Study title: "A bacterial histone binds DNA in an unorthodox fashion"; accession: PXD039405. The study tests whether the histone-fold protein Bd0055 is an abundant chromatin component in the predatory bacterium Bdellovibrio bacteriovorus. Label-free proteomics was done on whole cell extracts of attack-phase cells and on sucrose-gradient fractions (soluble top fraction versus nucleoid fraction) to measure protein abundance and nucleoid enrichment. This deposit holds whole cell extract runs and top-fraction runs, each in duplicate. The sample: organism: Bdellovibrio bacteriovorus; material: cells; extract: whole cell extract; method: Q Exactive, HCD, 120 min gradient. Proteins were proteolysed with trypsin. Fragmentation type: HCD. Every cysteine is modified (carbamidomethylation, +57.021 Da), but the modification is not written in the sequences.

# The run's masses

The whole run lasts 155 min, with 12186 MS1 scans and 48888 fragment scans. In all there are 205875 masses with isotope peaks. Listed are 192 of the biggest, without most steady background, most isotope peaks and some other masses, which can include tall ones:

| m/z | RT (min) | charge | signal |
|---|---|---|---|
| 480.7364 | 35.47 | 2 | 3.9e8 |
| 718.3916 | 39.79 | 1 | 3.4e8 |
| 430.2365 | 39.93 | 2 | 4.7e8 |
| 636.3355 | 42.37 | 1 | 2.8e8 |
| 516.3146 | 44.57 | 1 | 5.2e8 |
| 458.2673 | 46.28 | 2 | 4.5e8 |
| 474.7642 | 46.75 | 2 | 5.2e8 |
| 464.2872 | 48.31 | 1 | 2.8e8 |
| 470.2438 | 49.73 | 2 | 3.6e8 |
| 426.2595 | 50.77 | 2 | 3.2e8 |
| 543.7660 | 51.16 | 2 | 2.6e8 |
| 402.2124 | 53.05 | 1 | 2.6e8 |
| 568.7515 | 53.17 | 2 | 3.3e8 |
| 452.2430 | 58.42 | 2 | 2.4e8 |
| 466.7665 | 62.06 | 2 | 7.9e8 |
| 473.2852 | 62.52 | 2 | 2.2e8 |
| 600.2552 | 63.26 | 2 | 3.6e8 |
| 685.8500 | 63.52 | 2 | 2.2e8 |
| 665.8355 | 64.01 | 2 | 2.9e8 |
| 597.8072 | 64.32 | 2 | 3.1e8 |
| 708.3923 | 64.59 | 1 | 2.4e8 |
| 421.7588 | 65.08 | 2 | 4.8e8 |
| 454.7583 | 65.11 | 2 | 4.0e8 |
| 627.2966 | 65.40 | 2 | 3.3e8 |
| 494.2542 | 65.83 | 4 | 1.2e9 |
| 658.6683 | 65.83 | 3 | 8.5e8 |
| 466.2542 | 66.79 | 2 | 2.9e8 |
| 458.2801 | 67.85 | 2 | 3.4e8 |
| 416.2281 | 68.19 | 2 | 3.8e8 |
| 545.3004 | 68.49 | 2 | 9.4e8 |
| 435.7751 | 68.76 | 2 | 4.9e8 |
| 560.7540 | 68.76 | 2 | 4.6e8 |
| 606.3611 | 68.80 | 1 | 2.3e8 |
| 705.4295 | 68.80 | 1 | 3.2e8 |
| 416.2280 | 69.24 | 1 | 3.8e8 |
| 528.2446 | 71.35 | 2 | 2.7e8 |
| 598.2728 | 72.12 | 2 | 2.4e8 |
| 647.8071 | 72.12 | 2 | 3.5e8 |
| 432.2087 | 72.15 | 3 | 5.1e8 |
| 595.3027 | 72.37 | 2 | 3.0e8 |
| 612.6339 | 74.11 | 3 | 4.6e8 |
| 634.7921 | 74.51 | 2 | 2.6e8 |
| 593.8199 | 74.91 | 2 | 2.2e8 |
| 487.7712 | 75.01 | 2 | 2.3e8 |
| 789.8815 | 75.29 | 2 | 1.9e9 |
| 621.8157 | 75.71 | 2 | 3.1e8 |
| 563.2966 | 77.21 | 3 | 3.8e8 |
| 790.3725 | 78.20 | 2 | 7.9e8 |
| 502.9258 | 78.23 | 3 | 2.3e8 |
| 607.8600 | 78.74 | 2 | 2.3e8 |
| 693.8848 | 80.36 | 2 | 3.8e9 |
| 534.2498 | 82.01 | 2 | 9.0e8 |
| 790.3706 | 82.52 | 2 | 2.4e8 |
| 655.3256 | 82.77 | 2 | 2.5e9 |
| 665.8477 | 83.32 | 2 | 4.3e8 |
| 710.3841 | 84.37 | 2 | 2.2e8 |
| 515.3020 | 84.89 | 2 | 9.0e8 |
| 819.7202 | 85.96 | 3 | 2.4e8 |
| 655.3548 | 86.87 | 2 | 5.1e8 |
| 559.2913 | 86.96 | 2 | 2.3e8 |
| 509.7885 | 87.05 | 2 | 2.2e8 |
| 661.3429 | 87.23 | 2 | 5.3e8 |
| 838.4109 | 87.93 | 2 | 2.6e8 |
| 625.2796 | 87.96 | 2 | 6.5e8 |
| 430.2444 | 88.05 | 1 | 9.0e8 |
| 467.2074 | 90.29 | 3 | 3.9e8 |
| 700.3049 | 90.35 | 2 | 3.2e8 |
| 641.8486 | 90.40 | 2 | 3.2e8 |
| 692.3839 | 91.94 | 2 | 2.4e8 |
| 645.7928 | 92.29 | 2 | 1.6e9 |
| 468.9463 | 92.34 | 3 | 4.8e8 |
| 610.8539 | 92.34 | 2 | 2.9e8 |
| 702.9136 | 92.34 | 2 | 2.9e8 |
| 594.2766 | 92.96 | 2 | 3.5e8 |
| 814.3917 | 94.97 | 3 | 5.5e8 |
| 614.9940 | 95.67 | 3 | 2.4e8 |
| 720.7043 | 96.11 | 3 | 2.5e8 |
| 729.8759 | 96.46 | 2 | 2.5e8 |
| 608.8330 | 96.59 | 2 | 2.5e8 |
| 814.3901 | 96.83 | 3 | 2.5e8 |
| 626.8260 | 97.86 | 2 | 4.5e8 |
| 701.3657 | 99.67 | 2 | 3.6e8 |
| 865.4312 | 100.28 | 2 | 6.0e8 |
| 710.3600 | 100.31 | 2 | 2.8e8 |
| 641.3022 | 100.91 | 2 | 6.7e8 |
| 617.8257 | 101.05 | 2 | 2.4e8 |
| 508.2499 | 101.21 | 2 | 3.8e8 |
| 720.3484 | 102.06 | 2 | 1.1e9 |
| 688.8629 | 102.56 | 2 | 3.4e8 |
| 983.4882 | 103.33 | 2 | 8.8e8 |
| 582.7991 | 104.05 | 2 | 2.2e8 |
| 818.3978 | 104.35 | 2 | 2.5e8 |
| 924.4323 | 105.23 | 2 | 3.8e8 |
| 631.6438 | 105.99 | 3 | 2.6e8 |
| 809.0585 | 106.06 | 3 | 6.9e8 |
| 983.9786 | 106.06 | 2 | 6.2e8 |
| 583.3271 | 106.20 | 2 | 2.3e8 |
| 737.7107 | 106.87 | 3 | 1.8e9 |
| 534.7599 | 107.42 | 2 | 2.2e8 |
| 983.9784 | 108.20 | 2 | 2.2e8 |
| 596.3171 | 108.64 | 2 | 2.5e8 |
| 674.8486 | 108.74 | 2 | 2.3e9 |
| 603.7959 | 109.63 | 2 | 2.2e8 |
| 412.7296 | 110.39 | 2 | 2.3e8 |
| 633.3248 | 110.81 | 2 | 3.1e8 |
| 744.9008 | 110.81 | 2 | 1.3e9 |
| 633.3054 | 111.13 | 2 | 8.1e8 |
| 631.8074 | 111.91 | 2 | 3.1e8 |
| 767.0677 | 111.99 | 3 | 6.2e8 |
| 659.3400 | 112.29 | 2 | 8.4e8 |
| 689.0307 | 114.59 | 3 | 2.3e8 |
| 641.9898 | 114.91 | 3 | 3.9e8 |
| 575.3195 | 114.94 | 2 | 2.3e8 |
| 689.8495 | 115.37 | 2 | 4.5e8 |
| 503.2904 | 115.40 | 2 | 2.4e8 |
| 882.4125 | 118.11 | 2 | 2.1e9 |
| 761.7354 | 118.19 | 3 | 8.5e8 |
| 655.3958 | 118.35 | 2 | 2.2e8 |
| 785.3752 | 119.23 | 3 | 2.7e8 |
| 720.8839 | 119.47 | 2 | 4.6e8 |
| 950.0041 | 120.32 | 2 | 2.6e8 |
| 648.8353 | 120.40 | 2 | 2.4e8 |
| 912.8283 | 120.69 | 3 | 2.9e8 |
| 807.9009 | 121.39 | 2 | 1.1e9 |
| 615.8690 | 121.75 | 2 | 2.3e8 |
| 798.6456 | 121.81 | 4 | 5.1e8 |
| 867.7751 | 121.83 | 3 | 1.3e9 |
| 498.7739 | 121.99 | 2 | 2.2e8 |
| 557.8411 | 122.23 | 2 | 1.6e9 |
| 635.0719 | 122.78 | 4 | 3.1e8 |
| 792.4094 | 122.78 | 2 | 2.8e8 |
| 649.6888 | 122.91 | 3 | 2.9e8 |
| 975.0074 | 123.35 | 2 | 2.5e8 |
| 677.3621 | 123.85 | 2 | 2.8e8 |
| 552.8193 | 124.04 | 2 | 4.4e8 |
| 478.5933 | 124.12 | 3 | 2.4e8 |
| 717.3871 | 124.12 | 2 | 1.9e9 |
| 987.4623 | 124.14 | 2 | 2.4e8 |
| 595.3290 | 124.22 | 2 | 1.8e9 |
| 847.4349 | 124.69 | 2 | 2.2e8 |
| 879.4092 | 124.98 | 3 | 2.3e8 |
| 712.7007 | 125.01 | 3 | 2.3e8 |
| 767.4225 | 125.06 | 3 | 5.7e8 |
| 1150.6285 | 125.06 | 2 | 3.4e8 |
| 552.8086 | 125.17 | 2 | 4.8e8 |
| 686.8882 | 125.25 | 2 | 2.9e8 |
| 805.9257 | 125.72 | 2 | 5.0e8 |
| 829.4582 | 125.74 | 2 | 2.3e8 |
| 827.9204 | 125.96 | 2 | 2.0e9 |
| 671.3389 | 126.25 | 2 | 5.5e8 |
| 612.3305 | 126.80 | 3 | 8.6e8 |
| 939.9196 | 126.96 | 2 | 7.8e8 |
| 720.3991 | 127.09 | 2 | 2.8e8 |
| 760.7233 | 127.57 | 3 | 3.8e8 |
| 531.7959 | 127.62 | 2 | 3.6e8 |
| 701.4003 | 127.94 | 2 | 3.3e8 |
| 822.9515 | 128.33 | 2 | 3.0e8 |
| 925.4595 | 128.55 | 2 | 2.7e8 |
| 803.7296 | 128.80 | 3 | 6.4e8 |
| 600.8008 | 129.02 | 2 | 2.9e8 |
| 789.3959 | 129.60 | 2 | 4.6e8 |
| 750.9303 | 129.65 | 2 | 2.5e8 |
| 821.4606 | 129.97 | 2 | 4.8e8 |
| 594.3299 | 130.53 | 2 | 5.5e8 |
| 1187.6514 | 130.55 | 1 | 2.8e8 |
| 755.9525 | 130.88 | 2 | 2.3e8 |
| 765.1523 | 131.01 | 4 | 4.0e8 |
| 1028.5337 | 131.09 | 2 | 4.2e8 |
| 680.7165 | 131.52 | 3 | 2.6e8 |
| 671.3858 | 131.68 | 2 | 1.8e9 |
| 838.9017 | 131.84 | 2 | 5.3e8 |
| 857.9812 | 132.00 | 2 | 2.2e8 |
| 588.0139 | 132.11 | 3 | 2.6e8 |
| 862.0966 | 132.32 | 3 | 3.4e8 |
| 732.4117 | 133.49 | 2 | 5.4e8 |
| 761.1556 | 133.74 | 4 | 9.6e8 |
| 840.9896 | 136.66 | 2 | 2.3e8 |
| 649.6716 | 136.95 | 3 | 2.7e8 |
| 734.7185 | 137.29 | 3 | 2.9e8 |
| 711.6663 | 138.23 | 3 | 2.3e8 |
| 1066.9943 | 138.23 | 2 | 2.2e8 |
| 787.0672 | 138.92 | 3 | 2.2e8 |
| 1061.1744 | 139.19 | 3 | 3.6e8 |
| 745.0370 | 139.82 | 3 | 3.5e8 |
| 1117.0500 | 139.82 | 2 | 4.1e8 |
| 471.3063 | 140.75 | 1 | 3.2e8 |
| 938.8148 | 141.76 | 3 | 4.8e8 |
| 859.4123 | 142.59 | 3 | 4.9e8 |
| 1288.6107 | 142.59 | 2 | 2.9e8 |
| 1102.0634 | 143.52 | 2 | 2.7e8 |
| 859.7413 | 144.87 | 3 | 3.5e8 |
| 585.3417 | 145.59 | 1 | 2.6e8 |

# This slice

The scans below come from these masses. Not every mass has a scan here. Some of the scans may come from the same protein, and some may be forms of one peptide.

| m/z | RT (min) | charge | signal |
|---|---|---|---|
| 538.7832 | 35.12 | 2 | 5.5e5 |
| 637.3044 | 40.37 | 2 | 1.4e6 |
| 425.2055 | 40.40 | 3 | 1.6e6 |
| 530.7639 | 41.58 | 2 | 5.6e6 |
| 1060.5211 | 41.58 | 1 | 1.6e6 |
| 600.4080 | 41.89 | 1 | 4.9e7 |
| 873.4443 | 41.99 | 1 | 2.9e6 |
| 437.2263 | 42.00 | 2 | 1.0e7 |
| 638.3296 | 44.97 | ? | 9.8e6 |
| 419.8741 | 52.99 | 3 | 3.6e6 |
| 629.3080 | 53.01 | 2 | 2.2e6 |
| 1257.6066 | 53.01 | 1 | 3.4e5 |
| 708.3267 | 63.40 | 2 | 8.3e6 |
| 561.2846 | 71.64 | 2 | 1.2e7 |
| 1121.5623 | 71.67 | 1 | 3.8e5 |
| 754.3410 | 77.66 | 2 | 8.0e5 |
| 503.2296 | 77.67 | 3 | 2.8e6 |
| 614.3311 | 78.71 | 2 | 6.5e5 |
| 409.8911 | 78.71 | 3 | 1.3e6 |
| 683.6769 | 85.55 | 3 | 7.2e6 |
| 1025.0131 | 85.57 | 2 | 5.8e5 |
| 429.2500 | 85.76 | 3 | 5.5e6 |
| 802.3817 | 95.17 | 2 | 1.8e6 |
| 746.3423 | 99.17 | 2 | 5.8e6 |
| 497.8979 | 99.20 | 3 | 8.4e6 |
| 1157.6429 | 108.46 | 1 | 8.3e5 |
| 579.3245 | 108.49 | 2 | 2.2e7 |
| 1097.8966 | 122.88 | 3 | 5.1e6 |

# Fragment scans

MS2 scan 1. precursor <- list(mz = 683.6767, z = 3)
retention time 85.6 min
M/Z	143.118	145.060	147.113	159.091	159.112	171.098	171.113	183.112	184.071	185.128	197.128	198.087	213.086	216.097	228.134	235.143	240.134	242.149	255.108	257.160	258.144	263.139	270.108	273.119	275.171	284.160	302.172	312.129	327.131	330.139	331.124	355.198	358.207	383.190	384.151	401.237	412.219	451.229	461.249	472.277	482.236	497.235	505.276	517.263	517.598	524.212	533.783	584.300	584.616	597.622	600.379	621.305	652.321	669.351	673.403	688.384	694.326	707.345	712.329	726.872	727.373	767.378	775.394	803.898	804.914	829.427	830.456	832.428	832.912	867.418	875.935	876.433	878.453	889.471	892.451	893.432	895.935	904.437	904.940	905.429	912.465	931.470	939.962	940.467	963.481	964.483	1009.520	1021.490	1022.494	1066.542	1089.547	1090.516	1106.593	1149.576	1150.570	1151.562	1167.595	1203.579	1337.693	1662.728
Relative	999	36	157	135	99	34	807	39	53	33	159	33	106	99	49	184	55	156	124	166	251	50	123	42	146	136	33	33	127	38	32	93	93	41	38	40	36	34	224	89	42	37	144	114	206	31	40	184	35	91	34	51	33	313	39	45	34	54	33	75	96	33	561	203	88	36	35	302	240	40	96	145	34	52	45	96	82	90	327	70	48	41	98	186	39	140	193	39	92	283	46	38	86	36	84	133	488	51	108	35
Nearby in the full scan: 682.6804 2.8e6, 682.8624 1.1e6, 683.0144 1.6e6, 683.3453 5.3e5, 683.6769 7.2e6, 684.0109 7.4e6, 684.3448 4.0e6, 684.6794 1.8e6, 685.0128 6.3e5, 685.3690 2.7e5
Labelled peaks:
y1+: 147.113
y2+: 275.171
y3+: 461.249
y5+: 688.384
y6+: 775.394
y7+: 912.465
y8+: 1009.520
y9+: 1066.542
y9++: 533.783
y10+: 1167.595
y10++: 584.300
y12+: 1337.693
y12++: 669.351
y13++: 726.872
y15++: 803.898
y16++: 832.428
y17++: 875.935
y18++: 904.437
y19++: 939.962
b2+: 171.113
b3+: 242.149
b9+: 712.329
y2-H2O+: 257.160
y2-NH3+: 258.144
y10-H2O+: 1149.576
y10-NH3+: 1150.570
y17-NH3++: 867.418
y18-NH3++: 895.935
b7-H2O+: 482.236
b9-H2O+: 694.326
b13-H2O+: 1022.494
a2+: 143.118
int. GS: 145.060
int. LA: 185.128
int. AGS-H2O: 198.087
int. PD: 213.086
int. AGS: 216.097
int. NI: 228.134
int. GPD: 270.108
int. AGSG: 273.119
int. GGPD: 327.131
int. PDGI: 383.190
immonium W: 159.091
y13++ isotope: 727.373
y17++ isotope: 876.433
y19++ isotope: 940.467
Candidate: GLAGSGGPDGITGPHSNIWQK, very strong, 99%
Protein: Uncharacterized protein (Bd0527, Q6MQE4)

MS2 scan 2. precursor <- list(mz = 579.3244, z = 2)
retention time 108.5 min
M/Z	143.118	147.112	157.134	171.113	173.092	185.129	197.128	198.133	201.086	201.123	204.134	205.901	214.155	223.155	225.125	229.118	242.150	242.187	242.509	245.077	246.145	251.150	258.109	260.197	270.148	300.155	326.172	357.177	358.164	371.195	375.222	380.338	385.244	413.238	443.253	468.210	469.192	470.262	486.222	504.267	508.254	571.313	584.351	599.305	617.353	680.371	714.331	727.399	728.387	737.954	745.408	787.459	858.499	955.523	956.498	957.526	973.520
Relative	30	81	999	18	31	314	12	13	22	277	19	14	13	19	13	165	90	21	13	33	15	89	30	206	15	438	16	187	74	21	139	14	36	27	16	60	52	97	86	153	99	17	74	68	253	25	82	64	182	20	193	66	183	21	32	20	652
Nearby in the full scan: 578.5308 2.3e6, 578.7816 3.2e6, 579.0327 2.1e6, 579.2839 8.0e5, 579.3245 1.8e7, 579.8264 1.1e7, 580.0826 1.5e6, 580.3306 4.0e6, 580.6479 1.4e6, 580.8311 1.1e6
Labelled peaks:
y1+: 147.112
y2+: 260.197
y3+: 375.222
y4+: 504.267
y5+: 617.353
y6+: 745.408
y7+: 858.499
y8+: 973.520
b2+: 185.129
b3+: 300.155
b4+: 413.238
y2-H2O+: 242.187
y6-H2O+: 727.399
y6-NH3+: 728.387
y8-NH3+: 956.498
a2+: 157.134
a4+: 385.244
int. ID-CO: 201.123
int. IQ-CO: 214.155
int. ID: 229.118
int. IQ: 242.150
int. ED: 245.077
int. DIQ: 357.177
int. QLE: 371.195
int. IDIQ: 470.262
int. QLED: 486.222
Candidate: AIDIQLEDLK, very strong, 99%
Protein: Phosphate-specific transport system accessory protein PhoU (phoU, Q6MP49)

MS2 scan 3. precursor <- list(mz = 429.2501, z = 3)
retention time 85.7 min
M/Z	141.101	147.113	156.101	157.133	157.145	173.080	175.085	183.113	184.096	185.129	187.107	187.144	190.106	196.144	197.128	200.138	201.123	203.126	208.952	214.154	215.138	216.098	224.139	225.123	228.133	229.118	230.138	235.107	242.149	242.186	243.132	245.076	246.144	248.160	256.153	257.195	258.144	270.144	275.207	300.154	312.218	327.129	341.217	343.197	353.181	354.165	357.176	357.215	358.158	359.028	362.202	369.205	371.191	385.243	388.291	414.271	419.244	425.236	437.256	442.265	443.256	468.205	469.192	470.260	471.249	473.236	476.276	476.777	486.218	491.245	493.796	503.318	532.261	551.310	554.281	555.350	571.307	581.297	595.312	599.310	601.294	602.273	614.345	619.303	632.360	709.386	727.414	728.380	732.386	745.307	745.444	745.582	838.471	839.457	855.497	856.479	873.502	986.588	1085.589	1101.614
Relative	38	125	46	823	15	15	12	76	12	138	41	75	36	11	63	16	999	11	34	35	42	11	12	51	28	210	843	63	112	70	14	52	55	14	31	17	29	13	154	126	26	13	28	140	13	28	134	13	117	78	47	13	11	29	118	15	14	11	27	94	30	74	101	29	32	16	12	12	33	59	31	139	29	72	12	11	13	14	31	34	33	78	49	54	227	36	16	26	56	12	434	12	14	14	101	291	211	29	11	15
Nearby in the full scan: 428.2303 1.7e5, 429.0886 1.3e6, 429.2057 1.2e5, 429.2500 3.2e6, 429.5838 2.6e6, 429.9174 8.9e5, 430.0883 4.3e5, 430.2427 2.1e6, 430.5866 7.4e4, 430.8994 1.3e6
Relative to scan 2, the neutral mass is about 128.09 Da heavier. The peaks in common include scan 2's b2+, b3+ and y1+. Shifted by that mass: scan 2's y2+ to 388.291 (y3+ here), y3+ to 503.318 (y4+ here), y4+ to 632.360 (y5+ here), y5+ to 745.444 (y6+ here), y6+ to 873.502 (y7+ here).
Labelled peaks:
y1+: 147.113
y2+: 275.207
y3+: 388.291
y4+: 503.318
y5+: 632.360
y6+: 745.444
y7+: 873.502
y7++: 437.256
y8+: 986.588
y8++: 493.796
y9+: 1101.614
y9++: 551.310
b2+: 185.129
b3+: 300.154
y2-H2O+: 257.195
y5-H2O+: 614.345
y7-H2O+: 855.497
y7-NH3+: 856.479
a2+: 157.133
int. QLE-H2O: 353.181
int. DIQ: 357.176
int. DLK: 357.215
int. LED: 358.158
int. QLE: 371.191
int. IDIQ: 470.260
int. QLED: 486.218
Candidate: AIDIQLEDLKK, very strong, 99%
Protein: Phosphate-specific transport system accessory protein PhoU (phoU, Q6MP49)

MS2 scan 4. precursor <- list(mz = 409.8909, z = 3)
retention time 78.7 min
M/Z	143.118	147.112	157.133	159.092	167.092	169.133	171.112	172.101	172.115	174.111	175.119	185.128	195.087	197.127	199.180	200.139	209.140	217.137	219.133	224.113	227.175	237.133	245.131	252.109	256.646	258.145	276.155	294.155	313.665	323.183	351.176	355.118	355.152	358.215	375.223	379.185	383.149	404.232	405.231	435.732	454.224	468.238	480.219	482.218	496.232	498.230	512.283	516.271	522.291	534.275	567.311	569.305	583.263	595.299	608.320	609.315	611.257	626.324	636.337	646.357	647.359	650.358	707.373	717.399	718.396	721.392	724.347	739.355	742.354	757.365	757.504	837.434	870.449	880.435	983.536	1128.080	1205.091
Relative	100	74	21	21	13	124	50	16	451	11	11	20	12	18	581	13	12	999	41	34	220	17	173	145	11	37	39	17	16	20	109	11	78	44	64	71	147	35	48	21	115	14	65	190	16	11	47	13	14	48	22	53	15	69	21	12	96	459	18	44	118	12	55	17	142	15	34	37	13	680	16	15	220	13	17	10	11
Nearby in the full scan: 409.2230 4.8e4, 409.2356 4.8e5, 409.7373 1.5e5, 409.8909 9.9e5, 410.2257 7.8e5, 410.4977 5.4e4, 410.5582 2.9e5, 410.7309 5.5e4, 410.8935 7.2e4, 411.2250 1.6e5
Labelled peaks:
y1+: 147.112
y2+: 276.155
y3+: 375.223
y4+: 512.283
y4++: 256.646
y5+: 569.305
y6+: 626.324
y6++: 313.665
y7+: 757.365
y7++: 379.185
y8+: 870.449
y8++: 435.732
y9+: 983.536
b2+: 245.131
b3+: 358.215
y2-H2O+: 258.145
y6-H2O+: 608.320
y7-H2O+: 739.355
a2+: 217.137
int. GH-CO: 167.092
int. GH: 195.087
int. IL-CO: 199.180
int. HV-CO: 209.140
int. IL: 227.175
int. HV: 237.133
int. GGH: 252.109
int. GHV: 294.155
int. GGHV: 351.176
int. MGGH: 383.149
Candidate: MILLMGGHVEK, very strong, 99%
Protein: Phosphate-specific transport system accessory protein PhoU (phoU, Q6MP49)

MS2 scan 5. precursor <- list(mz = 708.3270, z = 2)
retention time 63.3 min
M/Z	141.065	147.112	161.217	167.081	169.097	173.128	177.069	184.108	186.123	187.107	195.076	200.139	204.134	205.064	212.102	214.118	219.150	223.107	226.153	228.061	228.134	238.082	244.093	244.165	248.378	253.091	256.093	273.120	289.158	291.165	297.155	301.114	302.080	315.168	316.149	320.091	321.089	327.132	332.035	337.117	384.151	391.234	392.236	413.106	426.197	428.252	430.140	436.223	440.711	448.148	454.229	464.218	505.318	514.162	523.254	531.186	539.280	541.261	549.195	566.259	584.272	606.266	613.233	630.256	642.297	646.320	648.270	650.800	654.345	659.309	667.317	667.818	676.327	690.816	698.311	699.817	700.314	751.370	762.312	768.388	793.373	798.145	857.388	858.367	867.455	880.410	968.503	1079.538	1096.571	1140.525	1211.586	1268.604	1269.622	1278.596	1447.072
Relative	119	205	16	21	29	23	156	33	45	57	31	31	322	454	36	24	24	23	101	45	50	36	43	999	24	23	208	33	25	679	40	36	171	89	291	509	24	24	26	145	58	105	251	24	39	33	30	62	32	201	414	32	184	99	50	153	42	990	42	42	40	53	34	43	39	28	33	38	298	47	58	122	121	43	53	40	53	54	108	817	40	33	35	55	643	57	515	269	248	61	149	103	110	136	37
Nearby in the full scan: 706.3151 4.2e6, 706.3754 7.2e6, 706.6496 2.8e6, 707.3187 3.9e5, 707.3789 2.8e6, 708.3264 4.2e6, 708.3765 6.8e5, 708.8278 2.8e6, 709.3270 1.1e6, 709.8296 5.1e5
Labelled peaks:
y1+: 147.112
y2+: 204.134
y3+: 291.165
y4+: 454.229
y5+: 541.261
y6+: 654.345
y7+: 768.388
y8+: 867.455
y9+: 968.503
y10+: 1096.571
y11+: 1211.586
y12+: 1268.604
b2+: 205.064
b3+: 320.091
b4+: 448.148
b5+: 549.195
b6+: 648.270
b7+: 762.312
y2-H2O+: 186.123
y2-NH3+: 187.107
y4-H2O+: 436.223
y5-H2O+: 523.254
y10-NH3+: 1079.538
b2-CH4SO+: 141.065
b3-CH4SO+: 256.093
b3-H2O+: 302.080
b4-CH4SO+: 384.151
b4-H2O+: 430.140
b5-H2O+: 531.186
b6-H2O+: 630.256
b7-CH4SO+: 698.311
b8-H2O+: 857.388
b8-NH3+: 858.367
a2+: 177.069
precursor-CH4SO++: 676.327
precursor-NH3++: 699.817
int. NI-CO: 200.139
int. VN: 214.118
int. NI: 228.134
int. DQ: 244.093
int. TVN-H2O: 297.155
int. GDQ: 301.114
int. TVN: 315.168
int. TVNI: 428.252
precursor-NH3++ isotope: 700.314
Candidate: M[Oxidation]GDQTVNISYSGK, very strong, 99%
Protein: Phosphate-specific transport system accessory protein PhoU (phoU, Q6MP49)

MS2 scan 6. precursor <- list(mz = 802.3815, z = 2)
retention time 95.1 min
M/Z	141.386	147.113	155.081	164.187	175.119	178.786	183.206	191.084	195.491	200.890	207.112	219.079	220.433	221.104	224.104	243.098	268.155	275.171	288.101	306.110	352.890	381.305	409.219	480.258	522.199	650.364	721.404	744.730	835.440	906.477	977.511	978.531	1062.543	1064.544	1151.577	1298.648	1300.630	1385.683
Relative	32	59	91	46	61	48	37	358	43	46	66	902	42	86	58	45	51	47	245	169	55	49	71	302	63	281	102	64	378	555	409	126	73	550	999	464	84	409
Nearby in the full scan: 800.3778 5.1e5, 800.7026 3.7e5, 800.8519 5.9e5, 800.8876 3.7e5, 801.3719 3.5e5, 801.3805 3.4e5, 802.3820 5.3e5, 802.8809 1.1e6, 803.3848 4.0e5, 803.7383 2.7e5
Labelled peaks:
y1+: 175.119
y3+: 409.219
y4+: 480.258
y6+: 650.364
y7+: 721.404
y8+: 835.440
y9+: 906.477
y10+: 977.511
y11+: 1064.544
y12+: 1151.577
y13+: 1298.648
y14+: 1385.683
b2+: 219.079
b3+: 306.110
b2-CH4SO+: 155.081
b3-H2O+: 288.101
b5-H2O+: 522.199
a2+: 191.084
Candidate: M[Oxidation]ASFSSAANAAVAAYR, very strong, 99%
Protein: Uncharacterized protein (Bd0527, Q6MQE4)

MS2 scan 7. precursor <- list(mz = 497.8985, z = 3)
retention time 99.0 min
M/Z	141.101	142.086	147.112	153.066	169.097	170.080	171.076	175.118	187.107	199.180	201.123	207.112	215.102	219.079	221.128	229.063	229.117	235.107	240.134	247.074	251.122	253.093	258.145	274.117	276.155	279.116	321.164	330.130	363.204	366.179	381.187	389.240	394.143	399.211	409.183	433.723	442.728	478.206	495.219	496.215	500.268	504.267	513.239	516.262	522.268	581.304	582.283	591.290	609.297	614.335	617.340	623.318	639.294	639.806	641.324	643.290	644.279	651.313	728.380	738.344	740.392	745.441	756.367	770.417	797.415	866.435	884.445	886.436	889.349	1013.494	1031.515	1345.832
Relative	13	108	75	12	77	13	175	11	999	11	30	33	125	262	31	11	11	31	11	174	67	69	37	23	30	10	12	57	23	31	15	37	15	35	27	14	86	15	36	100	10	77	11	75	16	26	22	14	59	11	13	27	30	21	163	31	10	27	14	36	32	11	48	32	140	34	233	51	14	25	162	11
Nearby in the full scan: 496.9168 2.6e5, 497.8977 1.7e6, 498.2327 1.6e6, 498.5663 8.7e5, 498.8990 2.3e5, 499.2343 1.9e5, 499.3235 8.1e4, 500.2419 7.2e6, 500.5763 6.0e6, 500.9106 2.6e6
Labelled peaks:
y1+: 147.112
y2+: 276.155
y3+: 389.240
y4+: 504.267
y5+: 641.324
y5++: 321.164
y6+: 740.392
y7+: 797.415
y7++: 399.211
y8+: 884.445
y8++: 442.728
y9+: 1031.515
y9++: 516.262
y11++: 639.294
b2+: 215.102
b3+: 330.130
y2-H2O+: 258.145
y5-H2O+: 623.318
y8-H2O+: 866.435
y8-H2O++: 433.723
y9-H2O+: 1013.494
a2+: 187.107
int. DI-CO: 201.123
int. FS-CO: 207.112
int. DM-CO: 219.079
int. DI: 229.117
int. FS: 235.107
int. DM: 247.074
int. MF-CO: 251.122
int. HD: 253.093
int. MF: 279.116
int. HDI: 366.179
int. SGVH: 381.187
int. DMF: 394.143
int. GVHD: 409.183
int. HDIE: 495.219
Candidate: DVDMFSGVHDIEK, very strong, 99%
Protein: Phosphate-specific transport system accessory protein PhoU (phoU, Q6MP49)

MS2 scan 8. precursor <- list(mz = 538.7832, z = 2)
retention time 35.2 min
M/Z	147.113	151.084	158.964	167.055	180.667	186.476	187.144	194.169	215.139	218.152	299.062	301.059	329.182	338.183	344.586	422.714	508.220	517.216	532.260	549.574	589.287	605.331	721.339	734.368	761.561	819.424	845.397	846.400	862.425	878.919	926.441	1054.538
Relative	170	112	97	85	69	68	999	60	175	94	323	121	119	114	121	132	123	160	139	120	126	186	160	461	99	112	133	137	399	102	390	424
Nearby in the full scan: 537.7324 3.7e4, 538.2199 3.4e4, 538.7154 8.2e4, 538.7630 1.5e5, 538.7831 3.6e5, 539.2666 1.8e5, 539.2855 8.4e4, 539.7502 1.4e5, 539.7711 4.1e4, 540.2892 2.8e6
Labelled peaks:
y1+: 147.113
y2+: 218.152
y6+: 605.331
y7+: 734.368
y8+: 862.425
b2+: 215.139
y3-NH3+: 329.182
y8-NH3+: 845.397
y8-H2O++: 422.714
a2+: 187.144
y8-NH3+ isotope: 846.400
Candidate: TLQETSAQAK, very strong, 99%
Protein: Serine esterase (Bd3289, Q6MI80)

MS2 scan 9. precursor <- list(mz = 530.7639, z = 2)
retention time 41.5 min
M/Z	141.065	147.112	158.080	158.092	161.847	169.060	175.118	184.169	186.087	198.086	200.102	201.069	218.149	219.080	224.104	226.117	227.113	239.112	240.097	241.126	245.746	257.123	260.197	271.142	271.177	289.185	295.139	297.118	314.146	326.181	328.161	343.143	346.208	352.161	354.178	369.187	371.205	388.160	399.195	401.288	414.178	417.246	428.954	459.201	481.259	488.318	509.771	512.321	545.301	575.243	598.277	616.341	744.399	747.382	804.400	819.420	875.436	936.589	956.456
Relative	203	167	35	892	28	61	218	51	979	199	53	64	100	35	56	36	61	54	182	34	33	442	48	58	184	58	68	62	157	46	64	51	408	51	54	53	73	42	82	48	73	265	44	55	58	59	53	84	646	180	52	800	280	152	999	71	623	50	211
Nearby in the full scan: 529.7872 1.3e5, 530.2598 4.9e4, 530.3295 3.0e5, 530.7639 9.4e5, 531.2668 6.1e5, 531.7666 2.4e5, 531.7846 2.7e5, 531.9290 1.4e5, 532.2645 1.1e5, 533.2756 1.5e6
Labelled peaks:
y1+: 147.112
y2+: 218.149
y3+: 289.185
y4+: 346.208
y5+: 417.246
y7+: 545.301
y8+: 616.341
y9+: 747.382
y10+: 804.400
y11+: 875.436
b2+: 186.087
b3+: 257.123
b4+: 314.146
y3-H2O+: 271.177
b2-NH3+: 169.060
b3-H2O+: 239.112
b3-NH3+: 240.097
b4-NH3+: 297.118
a2+: 158.092
int. AAG: 200.102
Candidate: NAAGMAGAAGAAK, very strong, 99%
Protein: Uncharacterized protein (Bd0527, Q6MQE4)

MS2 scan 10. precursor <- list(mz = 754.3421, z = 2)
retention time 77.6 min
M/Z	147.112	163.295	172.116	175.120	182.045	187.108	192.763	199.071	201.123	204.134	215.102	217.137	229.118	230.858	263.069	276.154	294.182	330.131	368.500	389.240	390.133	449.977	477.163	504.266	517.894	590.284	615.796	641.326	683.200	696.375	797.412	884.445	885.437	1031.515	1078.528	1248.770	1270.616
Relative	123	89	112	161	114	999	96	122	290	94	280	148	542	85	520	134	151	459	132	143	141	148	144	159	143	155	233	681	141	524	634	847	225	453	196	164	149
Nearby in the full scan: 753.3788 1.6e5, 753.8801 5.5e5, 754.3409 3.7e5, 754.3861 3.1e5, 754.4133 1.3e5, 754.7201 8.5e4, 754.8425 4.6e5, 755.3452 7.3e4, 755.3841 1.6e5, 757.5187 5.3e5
Relative to scan 7, this peptide measures about 16.00 Da heavier. The peaks in common include that scan's y1+, y2+, y3+, y4+, y5+, y7+, y8+ and y9+.
Labelled peaks:
y1+: 147.112
y2+: 276.154
y3+: 389.240
y4+: 504.266
y5+: 641.326
y7+: 797.412
y8+: 884.445
y9+: 1031.515
b2+: 215.102
b3+: 330.131
b4+: 477.163
a2+: 187.108
int. DI-CO: 201.123
int. DI: 229.118
int. DM[Oxidation]: 263.069
Candidate: DVDM[Oxidation]FSGVHDIEK, very strong, 99%
Protein: Phosphate-specific transport system accessory protein PhoU (phoU, Q6MP49)

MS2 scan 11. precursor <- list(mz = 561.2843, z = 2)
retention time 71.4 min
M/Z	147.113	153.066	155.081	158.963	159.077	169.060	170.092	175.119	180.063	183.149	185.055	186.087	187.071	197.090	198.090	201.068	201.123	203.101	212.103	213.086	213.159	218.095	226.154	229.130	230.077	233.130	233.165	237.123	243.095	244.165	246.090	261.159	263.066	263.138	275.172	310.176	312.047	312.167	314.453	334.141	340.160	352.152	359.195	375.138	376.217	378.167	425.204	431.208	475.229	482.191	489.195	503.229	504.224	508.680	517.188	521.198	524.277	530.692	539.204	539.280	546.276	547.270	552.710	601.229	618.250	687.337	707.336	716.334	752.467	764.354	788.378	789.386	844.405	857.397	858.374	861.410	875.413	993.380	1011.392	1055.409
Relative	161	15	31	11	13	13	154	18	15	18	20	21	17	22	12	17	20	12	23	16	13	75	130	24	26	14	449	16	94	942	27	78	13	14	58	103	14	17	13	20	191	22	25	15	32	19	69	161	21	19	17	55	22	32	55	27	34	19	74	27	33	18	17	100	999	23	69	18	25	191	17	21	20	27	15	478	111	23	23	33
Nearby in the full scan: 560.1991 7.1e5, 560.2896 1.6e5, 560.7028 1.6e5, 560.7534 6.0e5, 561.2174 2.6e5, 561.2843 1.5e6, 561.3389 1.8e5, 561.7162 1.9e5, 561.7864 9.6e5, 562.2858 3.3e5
Labelled peaks:
y1+: 147.113
y2+: 244.165
y3+: 359.195
y6+: 707.336
y7+: 764.354
y8+: 861.410
y8++: 431.208
b2+: 261.159
y2-H2O+: 226.154
a2+: 233.165
int. PG: 155.081
int. GQ: 186.087
int. PGG: 212.103
int. DP: 213.086
int. PGGQ: 340.160
int. PGGQYD: 618.250
Candidate: FLPGGQYDPK, very strong, 99%
Protein: Uncharacterized protein (Bd0527, Q6MQE4)

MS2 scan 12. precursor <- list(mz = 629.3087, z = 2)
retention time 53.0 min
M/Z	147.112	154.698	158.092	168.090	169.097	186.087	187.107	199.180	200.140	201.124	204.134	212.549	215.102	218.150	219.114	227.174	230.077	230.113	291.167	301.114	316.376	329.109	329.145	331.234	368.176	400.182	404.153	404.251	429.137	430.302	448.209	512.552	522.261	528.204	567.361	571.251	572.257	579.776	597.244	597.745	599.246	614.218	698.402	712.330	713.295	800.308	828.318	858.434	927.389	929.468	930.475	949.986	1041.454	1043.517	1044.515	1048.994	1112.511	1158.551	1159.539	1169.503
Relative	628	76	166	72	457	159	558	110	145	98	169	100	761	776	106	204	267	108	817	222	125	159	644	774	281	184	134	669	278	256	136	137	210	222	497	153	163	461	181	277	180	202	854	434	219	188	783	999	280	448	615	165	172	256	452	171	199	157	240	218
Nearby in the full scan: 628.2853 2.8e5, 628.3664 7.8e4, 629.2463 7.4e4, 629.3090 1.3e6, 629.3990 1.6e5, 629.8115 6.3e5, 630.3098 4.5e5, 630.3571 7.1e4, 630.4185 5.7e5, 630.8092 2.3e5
Labelled peaks:
y1+: 147.112
y2+: 218.150
y3+: 331.234
y4+: 430.302
y5+: 567.361
y6+: 698.402
y7+: 858.434
y8+: 929.468
y9+: 1043.517
y9++: 522.261
y10+: 1158.551
y10++: 579.776
b2+: 215.102
b3+: 329.145
b4+: 400.182
b7+: 828.318
b8+: 927.389
y2-H2O+: 200.140
y2-NH3+: 201.124
a2+: 187.107
int. NA-CO: 158.092
int. NA: 186.087
int. DN: 230.077
int. DNA: 301.114
int. MHV: 368.176
int. CMH: 429.137
int. CMHV: 528.204
Candidate: VDNACMHVLAK, very strong, 99%
Protein: Phosphate-specific transport system accessory protein PhoU (phoU, Q6MP49)

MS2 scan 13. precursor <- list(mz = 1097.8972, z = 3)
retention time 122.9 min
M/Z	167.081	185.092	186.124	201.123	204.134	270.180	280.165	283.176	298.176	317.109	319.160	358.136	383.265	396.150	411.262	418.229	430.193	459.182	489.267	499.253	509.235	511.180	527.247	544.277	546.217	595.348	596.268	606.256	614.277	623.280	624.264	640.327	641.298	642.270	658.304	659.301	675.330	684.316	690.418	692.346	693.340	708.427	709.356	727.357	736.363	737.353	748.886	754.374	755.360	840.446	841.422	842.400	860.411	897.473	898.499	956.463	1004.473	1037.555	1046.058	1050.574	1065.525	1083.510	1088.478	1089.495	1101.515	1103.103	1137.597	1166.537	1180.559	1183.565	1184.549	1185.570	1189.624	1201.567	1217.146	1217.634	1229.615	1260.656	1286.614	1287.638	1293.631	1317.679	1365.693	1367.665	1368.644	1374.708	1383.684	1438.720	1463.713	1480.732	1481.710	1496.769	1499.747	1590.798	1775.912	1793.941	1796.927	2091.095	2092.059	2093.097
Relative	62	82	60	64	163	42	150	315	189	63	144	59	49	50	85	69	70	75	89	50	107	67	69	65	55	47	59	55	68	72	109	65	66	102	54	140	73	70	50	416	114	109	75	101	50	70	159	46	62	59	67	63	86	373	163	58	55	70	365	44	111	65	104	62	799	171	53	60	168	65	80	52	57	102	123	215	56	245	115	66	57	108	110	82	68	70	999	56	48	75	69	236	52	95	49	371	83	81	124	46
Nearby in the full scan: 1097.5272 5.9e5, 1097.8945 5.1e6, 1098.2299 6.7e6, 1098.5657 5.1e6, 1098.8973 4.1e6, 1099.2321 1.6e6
Labelled peaks:
y2+: 204.134
y3+: 319.160
y4+: 418.229
y5+: 489.267
y7+: 675.330
y10+: 860.411
y12+: 1004.473
y13+: 1101.515
y14+: 1229.615
y16+: 1383.684
y16++: 692.346
y17+: 1496.769
y17++: 748.886
y20+: 1793.941
y20++: 897.473
y23+: 2091.095
y23++: 1046.058
y27++: 1217.146
y28++: 1260.656
y30++: 1374.708
y32++: 1438.720
b2+: 201.123
b6+: 544.277
b7+: 659.301
b12+: 1088.478
b13+: 1201.567
y2-H2O+: 186.124
y7-NH3+: 658.304
y13-H2O+: 1083.510
y20-H2O+: 1775.912
y23-NH3++: 1037.555
b6-NH3+: 527.247
b7-NH3+: 642.270
b8-H2O+: 754.374
b8-NH3+: 755.360
b13-H2O+: 1183.565
b13-NH3+: 1184.549
b16-H2O+: 1480.732
b16-NH3+: 1481.710
int. PS-H2O: 167.081
int. PS: 185.092
int. LPS-H2O: 280.165
int. PGK: 283.176
int. LPS: 298.176
int. SGGD: 317.109
int. NGAD: 358.136
int. LPSL: 411.262
int. PSLPSI: 595.348
Candidate: LSTNGADLSGGDLPSLPSILPGKPGSGGAGEAVDGK, very strong, 99%
Protein: Uncharacterized protein (Bd0527, Q6MQE4)

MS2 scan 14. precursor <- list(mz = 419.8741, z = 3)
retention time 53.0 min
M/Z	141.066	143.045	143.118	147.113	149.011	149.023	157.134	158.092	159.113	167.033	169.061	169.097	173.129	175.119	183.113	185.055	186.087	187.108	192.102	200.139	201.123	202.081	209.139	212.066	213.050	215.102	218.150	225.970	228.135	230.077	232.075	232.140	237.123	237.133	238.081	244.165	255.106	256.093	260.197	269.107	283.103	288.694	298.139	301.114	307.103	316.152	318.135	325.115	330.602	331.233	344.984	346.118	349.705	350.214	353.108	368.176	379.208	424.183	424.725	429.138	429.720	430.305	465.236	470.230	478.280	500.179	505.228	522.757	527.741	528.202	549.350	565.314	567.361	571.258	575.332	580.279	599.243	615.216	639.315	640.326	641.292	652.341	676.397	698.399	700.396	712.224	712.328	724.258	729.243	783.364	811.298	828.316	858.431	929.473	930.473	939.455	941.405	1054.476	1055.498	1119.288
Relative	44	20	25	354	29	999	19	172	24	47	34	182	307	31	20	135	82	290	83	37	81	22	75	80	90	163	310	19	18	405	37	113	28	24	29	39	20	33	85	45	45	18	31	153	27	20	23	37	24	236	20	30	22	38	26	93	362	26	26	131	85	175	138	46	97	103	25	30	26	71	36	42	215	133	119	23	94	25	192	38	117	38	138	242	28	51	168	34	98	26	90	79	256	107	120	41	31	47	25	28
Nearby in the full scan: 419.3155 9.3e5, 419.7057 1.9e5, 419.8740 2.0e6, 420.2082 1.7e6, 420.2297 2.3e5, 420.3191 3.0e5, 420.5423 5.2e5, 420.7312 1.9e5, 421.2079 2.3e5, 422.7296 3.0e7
The same neutral mass as scan 12, at another charge and at about the same time. Recurring here: scan 12's y1+, y2+, y3+, y4+, y5+, y6+, y7+ and y8+.
Labelled peaks:
y1+: 147.113
y2+: 218.150
y3+: 331.233
y4+: 430.305
y5+: 567.361
y6+: 698.399
y6++: 349.705
y7+: 858.431
y7++: 429.720
y8+: 929.473
y8++: 465.236
b2+: 215.102
b7+: 828.316
y2-H2O+: 200.139
y2-NH3+: 201.123
y10-NH3++: 571.258
a2+: 187.108
int. DNA: 301.114
int. NAC: 346.118
int. MHV: 368.176
int. CMH: 429.138
int. CMHV: 528.202
y8+ isotope: 930.473
Candidate: VDNACMHVLAK, very strong, 99%
Protein: Phosphate-specific transport system accessory protein PhoU (phoU, Q6MP49)

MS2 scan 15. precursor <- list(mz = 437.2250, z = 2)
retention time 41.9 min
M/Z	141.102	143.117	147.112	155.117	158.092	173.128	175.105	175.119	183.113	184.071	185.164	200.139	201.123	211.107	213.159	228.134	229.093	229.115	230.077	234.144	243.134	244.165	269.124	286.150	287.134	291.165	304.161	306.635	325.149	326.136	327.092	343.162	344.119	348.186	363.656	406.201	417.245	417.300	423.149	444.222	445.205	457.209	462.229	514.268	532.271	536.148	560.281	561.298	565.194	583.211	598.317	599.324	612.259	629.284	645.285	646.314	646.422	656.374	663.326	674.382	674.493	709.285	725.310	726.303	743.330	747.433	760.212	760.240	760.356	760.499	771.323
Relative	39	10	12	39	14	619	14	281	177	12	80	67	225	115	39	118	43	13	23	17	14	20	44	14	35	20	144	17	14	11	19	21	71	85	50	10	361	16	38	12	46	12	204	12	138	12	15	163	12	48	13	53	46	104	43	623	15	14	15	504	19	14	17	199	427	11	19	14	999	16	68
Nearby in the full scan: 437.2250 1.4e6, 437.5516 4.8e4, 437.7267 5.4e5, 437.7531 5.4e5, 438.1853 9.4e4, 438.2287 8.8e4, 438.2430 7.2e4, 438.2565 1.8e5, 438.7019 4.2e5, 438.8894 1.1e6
Labelled peaks:
y1+: 175.119
y2+: 304.161
y3+: 417.245
y4+: 532.271
y5+: 646.314
y6+: 760.356
b2+: 228.134
y1-NH3+: 158.092
y2-H2O+: 286.150
y2-NH3+: 287.134
y5-NH3+: 629.284
y6-NH3+: 743.330
b2-NH3+: 211.107
b3-NH3+: 325.149
a2+: 200.139
int. NN: 229.093
int. ND: 230.077
int. LE: 243.134
int. NDL: 343.162
int. NND: 344.119
Candidate: INNDLER, very strong, 99%
Protein: Phosphate-specific transport system accessory protein PhoU (phoU, Q6MP49)

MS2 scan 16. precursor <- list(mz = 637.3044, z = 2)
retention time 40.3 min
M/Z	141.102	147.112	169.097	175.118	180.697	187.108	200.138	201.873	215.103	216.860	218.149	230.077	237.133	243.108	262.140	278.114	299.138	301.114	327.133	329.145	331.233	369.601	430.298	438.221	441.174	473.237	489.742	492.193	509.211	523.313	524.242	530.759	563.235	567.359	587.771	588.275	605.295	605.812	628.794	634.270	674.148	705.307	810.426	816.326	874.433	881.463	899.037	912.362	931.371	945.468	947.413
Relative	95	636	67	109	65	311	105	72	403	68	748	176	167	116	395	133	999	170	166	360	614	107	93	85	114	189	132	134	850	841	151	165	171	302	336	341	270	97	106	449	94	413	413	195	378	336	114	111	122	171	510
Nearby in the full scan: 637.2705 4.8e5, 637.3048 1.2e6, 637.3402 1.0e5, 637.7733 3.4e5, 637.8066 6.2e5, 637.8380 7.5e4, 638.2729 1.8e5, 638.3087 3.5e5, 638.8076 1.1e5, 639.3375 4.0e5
Relative to scan 12, the neutral mass is about 15.99 Da heavier. Shared peaks include that scan's b2+, b3+, y1+, y2+, y3+, y4+ and y5+. Shifted by that mass, divided by the ion's charge: that scan's y7+ to 874.433, y8+ to 945.468, y10++ to 587.771.
Labelled peaks:
y1+: 147.112
y2+: 218.149
y3+: 331.233
y4+: 430.298
y5+: 567.359
y7+: 874.433
y8+: 945.468
y8++: 473.237
y10++: 587.771
b2+: 215.103
b3+: 329.145
y2-H2O+: 200.138
y7-CH4SO+: 810.426
y8-CH4SO+: 881.463
a2+: 187.108
precursor-NH3++: 628.794
int. DNA: 301.114
y10++ isotope: 588.275
Candidate: VDNACM[Oxidation]HVLAK, very strong, 99%
Protein: Phosphate-specific transport system accessory protein PhoU (phoU, Q6MP49)
Probable second peptide in the scan: YYNQAAADDDK (2+), giving y2+ 262.140, b2+ 327.133, b3+ 441.174, y4+ 492.193, y6+ 634.270, y7+ 705.307

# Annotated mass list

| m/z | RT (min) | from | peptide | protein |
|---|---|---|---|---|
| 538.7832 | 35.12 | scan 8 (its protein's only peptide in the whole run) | TLQETSAQAK | Serine esterase (Q6MI80) (rests on one peptide) |
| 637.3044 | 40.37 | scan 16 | VDNACM[Oxidation]HVLAK | phoU |
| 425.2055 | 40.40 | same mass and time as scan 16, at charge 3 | VDNACM[Oxidation]HVLAK | phoU |
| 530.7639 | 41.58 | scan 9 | NAAGMAGAAGAAK | Uncharacterized protein (Q6MQE4) |
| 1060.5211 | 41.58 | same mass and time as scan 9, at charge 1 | NAAGMAGAAGAAK | Uncharacterized protein (Q6MQE4) |
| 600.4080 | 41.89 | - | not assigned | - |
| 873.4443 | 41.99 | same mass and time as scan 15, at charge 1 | INNDLER | phoU |
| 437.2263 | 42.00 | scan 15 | INNDLER | phoU |
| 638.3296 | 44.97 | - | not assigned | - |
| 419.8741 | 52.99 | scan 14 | VDNACMHVLAK | phoU |
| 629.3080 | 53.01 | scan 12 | VDNACMHVLAK | phoU |
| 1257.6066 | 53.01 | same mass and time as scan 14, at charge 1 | VDNACMHVLAK | phoU |
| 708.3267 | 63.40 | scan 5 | M[Oxidation]GDQTVNISYSGK | phoU |
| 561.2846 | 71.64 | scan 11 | FLPGGQYDPK | Uncharacterized protein (Q6MQE4) |
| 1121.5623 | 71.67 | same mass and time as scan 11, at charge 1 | FLPGGQYDPK | Uncharacterized protein (Q6MQE4) |
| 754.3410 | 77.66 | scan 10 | DVDM[Oxidation]FSGVHDIEK | phoU |
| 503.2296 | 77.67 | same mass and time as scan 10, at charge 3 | DVDM[Oxidation]FSGVHDIEK | phoU |
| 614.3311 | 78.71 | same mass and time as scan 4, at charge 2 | MILLMGGHVEK | phoU |
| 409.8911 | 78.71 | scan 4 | MILLMGGHVEK | phoU |
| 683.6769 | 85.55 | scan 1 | GLAGSGGPDGITGPHSNIWQK | Uncharacterized protein (Q6MQE4) |
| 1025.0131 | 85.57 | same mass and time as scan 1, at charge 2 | GLAGSGGPDGITGPHSNIWQK | Uncharacterized protein (Q6MQE4) |
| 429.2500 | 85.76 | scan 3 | AIDIQLEDLKK | phoU |
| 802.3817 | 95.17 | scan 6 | M[Oxidation]ASFSSAANAAVAAYR | Uncharacterized protein (Q6MQE4) |
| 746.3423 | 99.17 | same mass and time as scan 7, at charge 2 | DVDMFSGVHDIEK | phoU |
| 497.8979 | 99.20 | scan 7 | DVDMFSGVHDIEK | phoU |
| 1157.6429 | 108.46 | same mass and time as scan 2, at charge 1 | AIDIQLEDLK | phoU |
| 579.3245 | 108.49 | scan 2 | AIDIQLEDLK | phoU |
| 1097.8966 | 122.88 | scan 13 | LSTNGADLSGGDLPSLPSILPGKPGSGGAGEAVDGK | Uncharacterized protein (Q6MQE4) |

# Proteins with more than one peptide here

- Scans 1, 6, 9, 11 and 13: 5 peptides of Uncharacterized protein (Bd0527, Q6MQE4). These scans cover residues 73-88, 242-277, 335-347, 357-366 and 369-389 of its 403 residues.
- Scans 2, 3, 4, 5, 7, 10, 12, 14, 15 and 16: 7 peptides of Phosphate-specific transport system accessory protein PhoU (phoU, Q6MP49). These scans cover residues 7-28, 41-53, 62-72 and 89-108 of its 224 residues.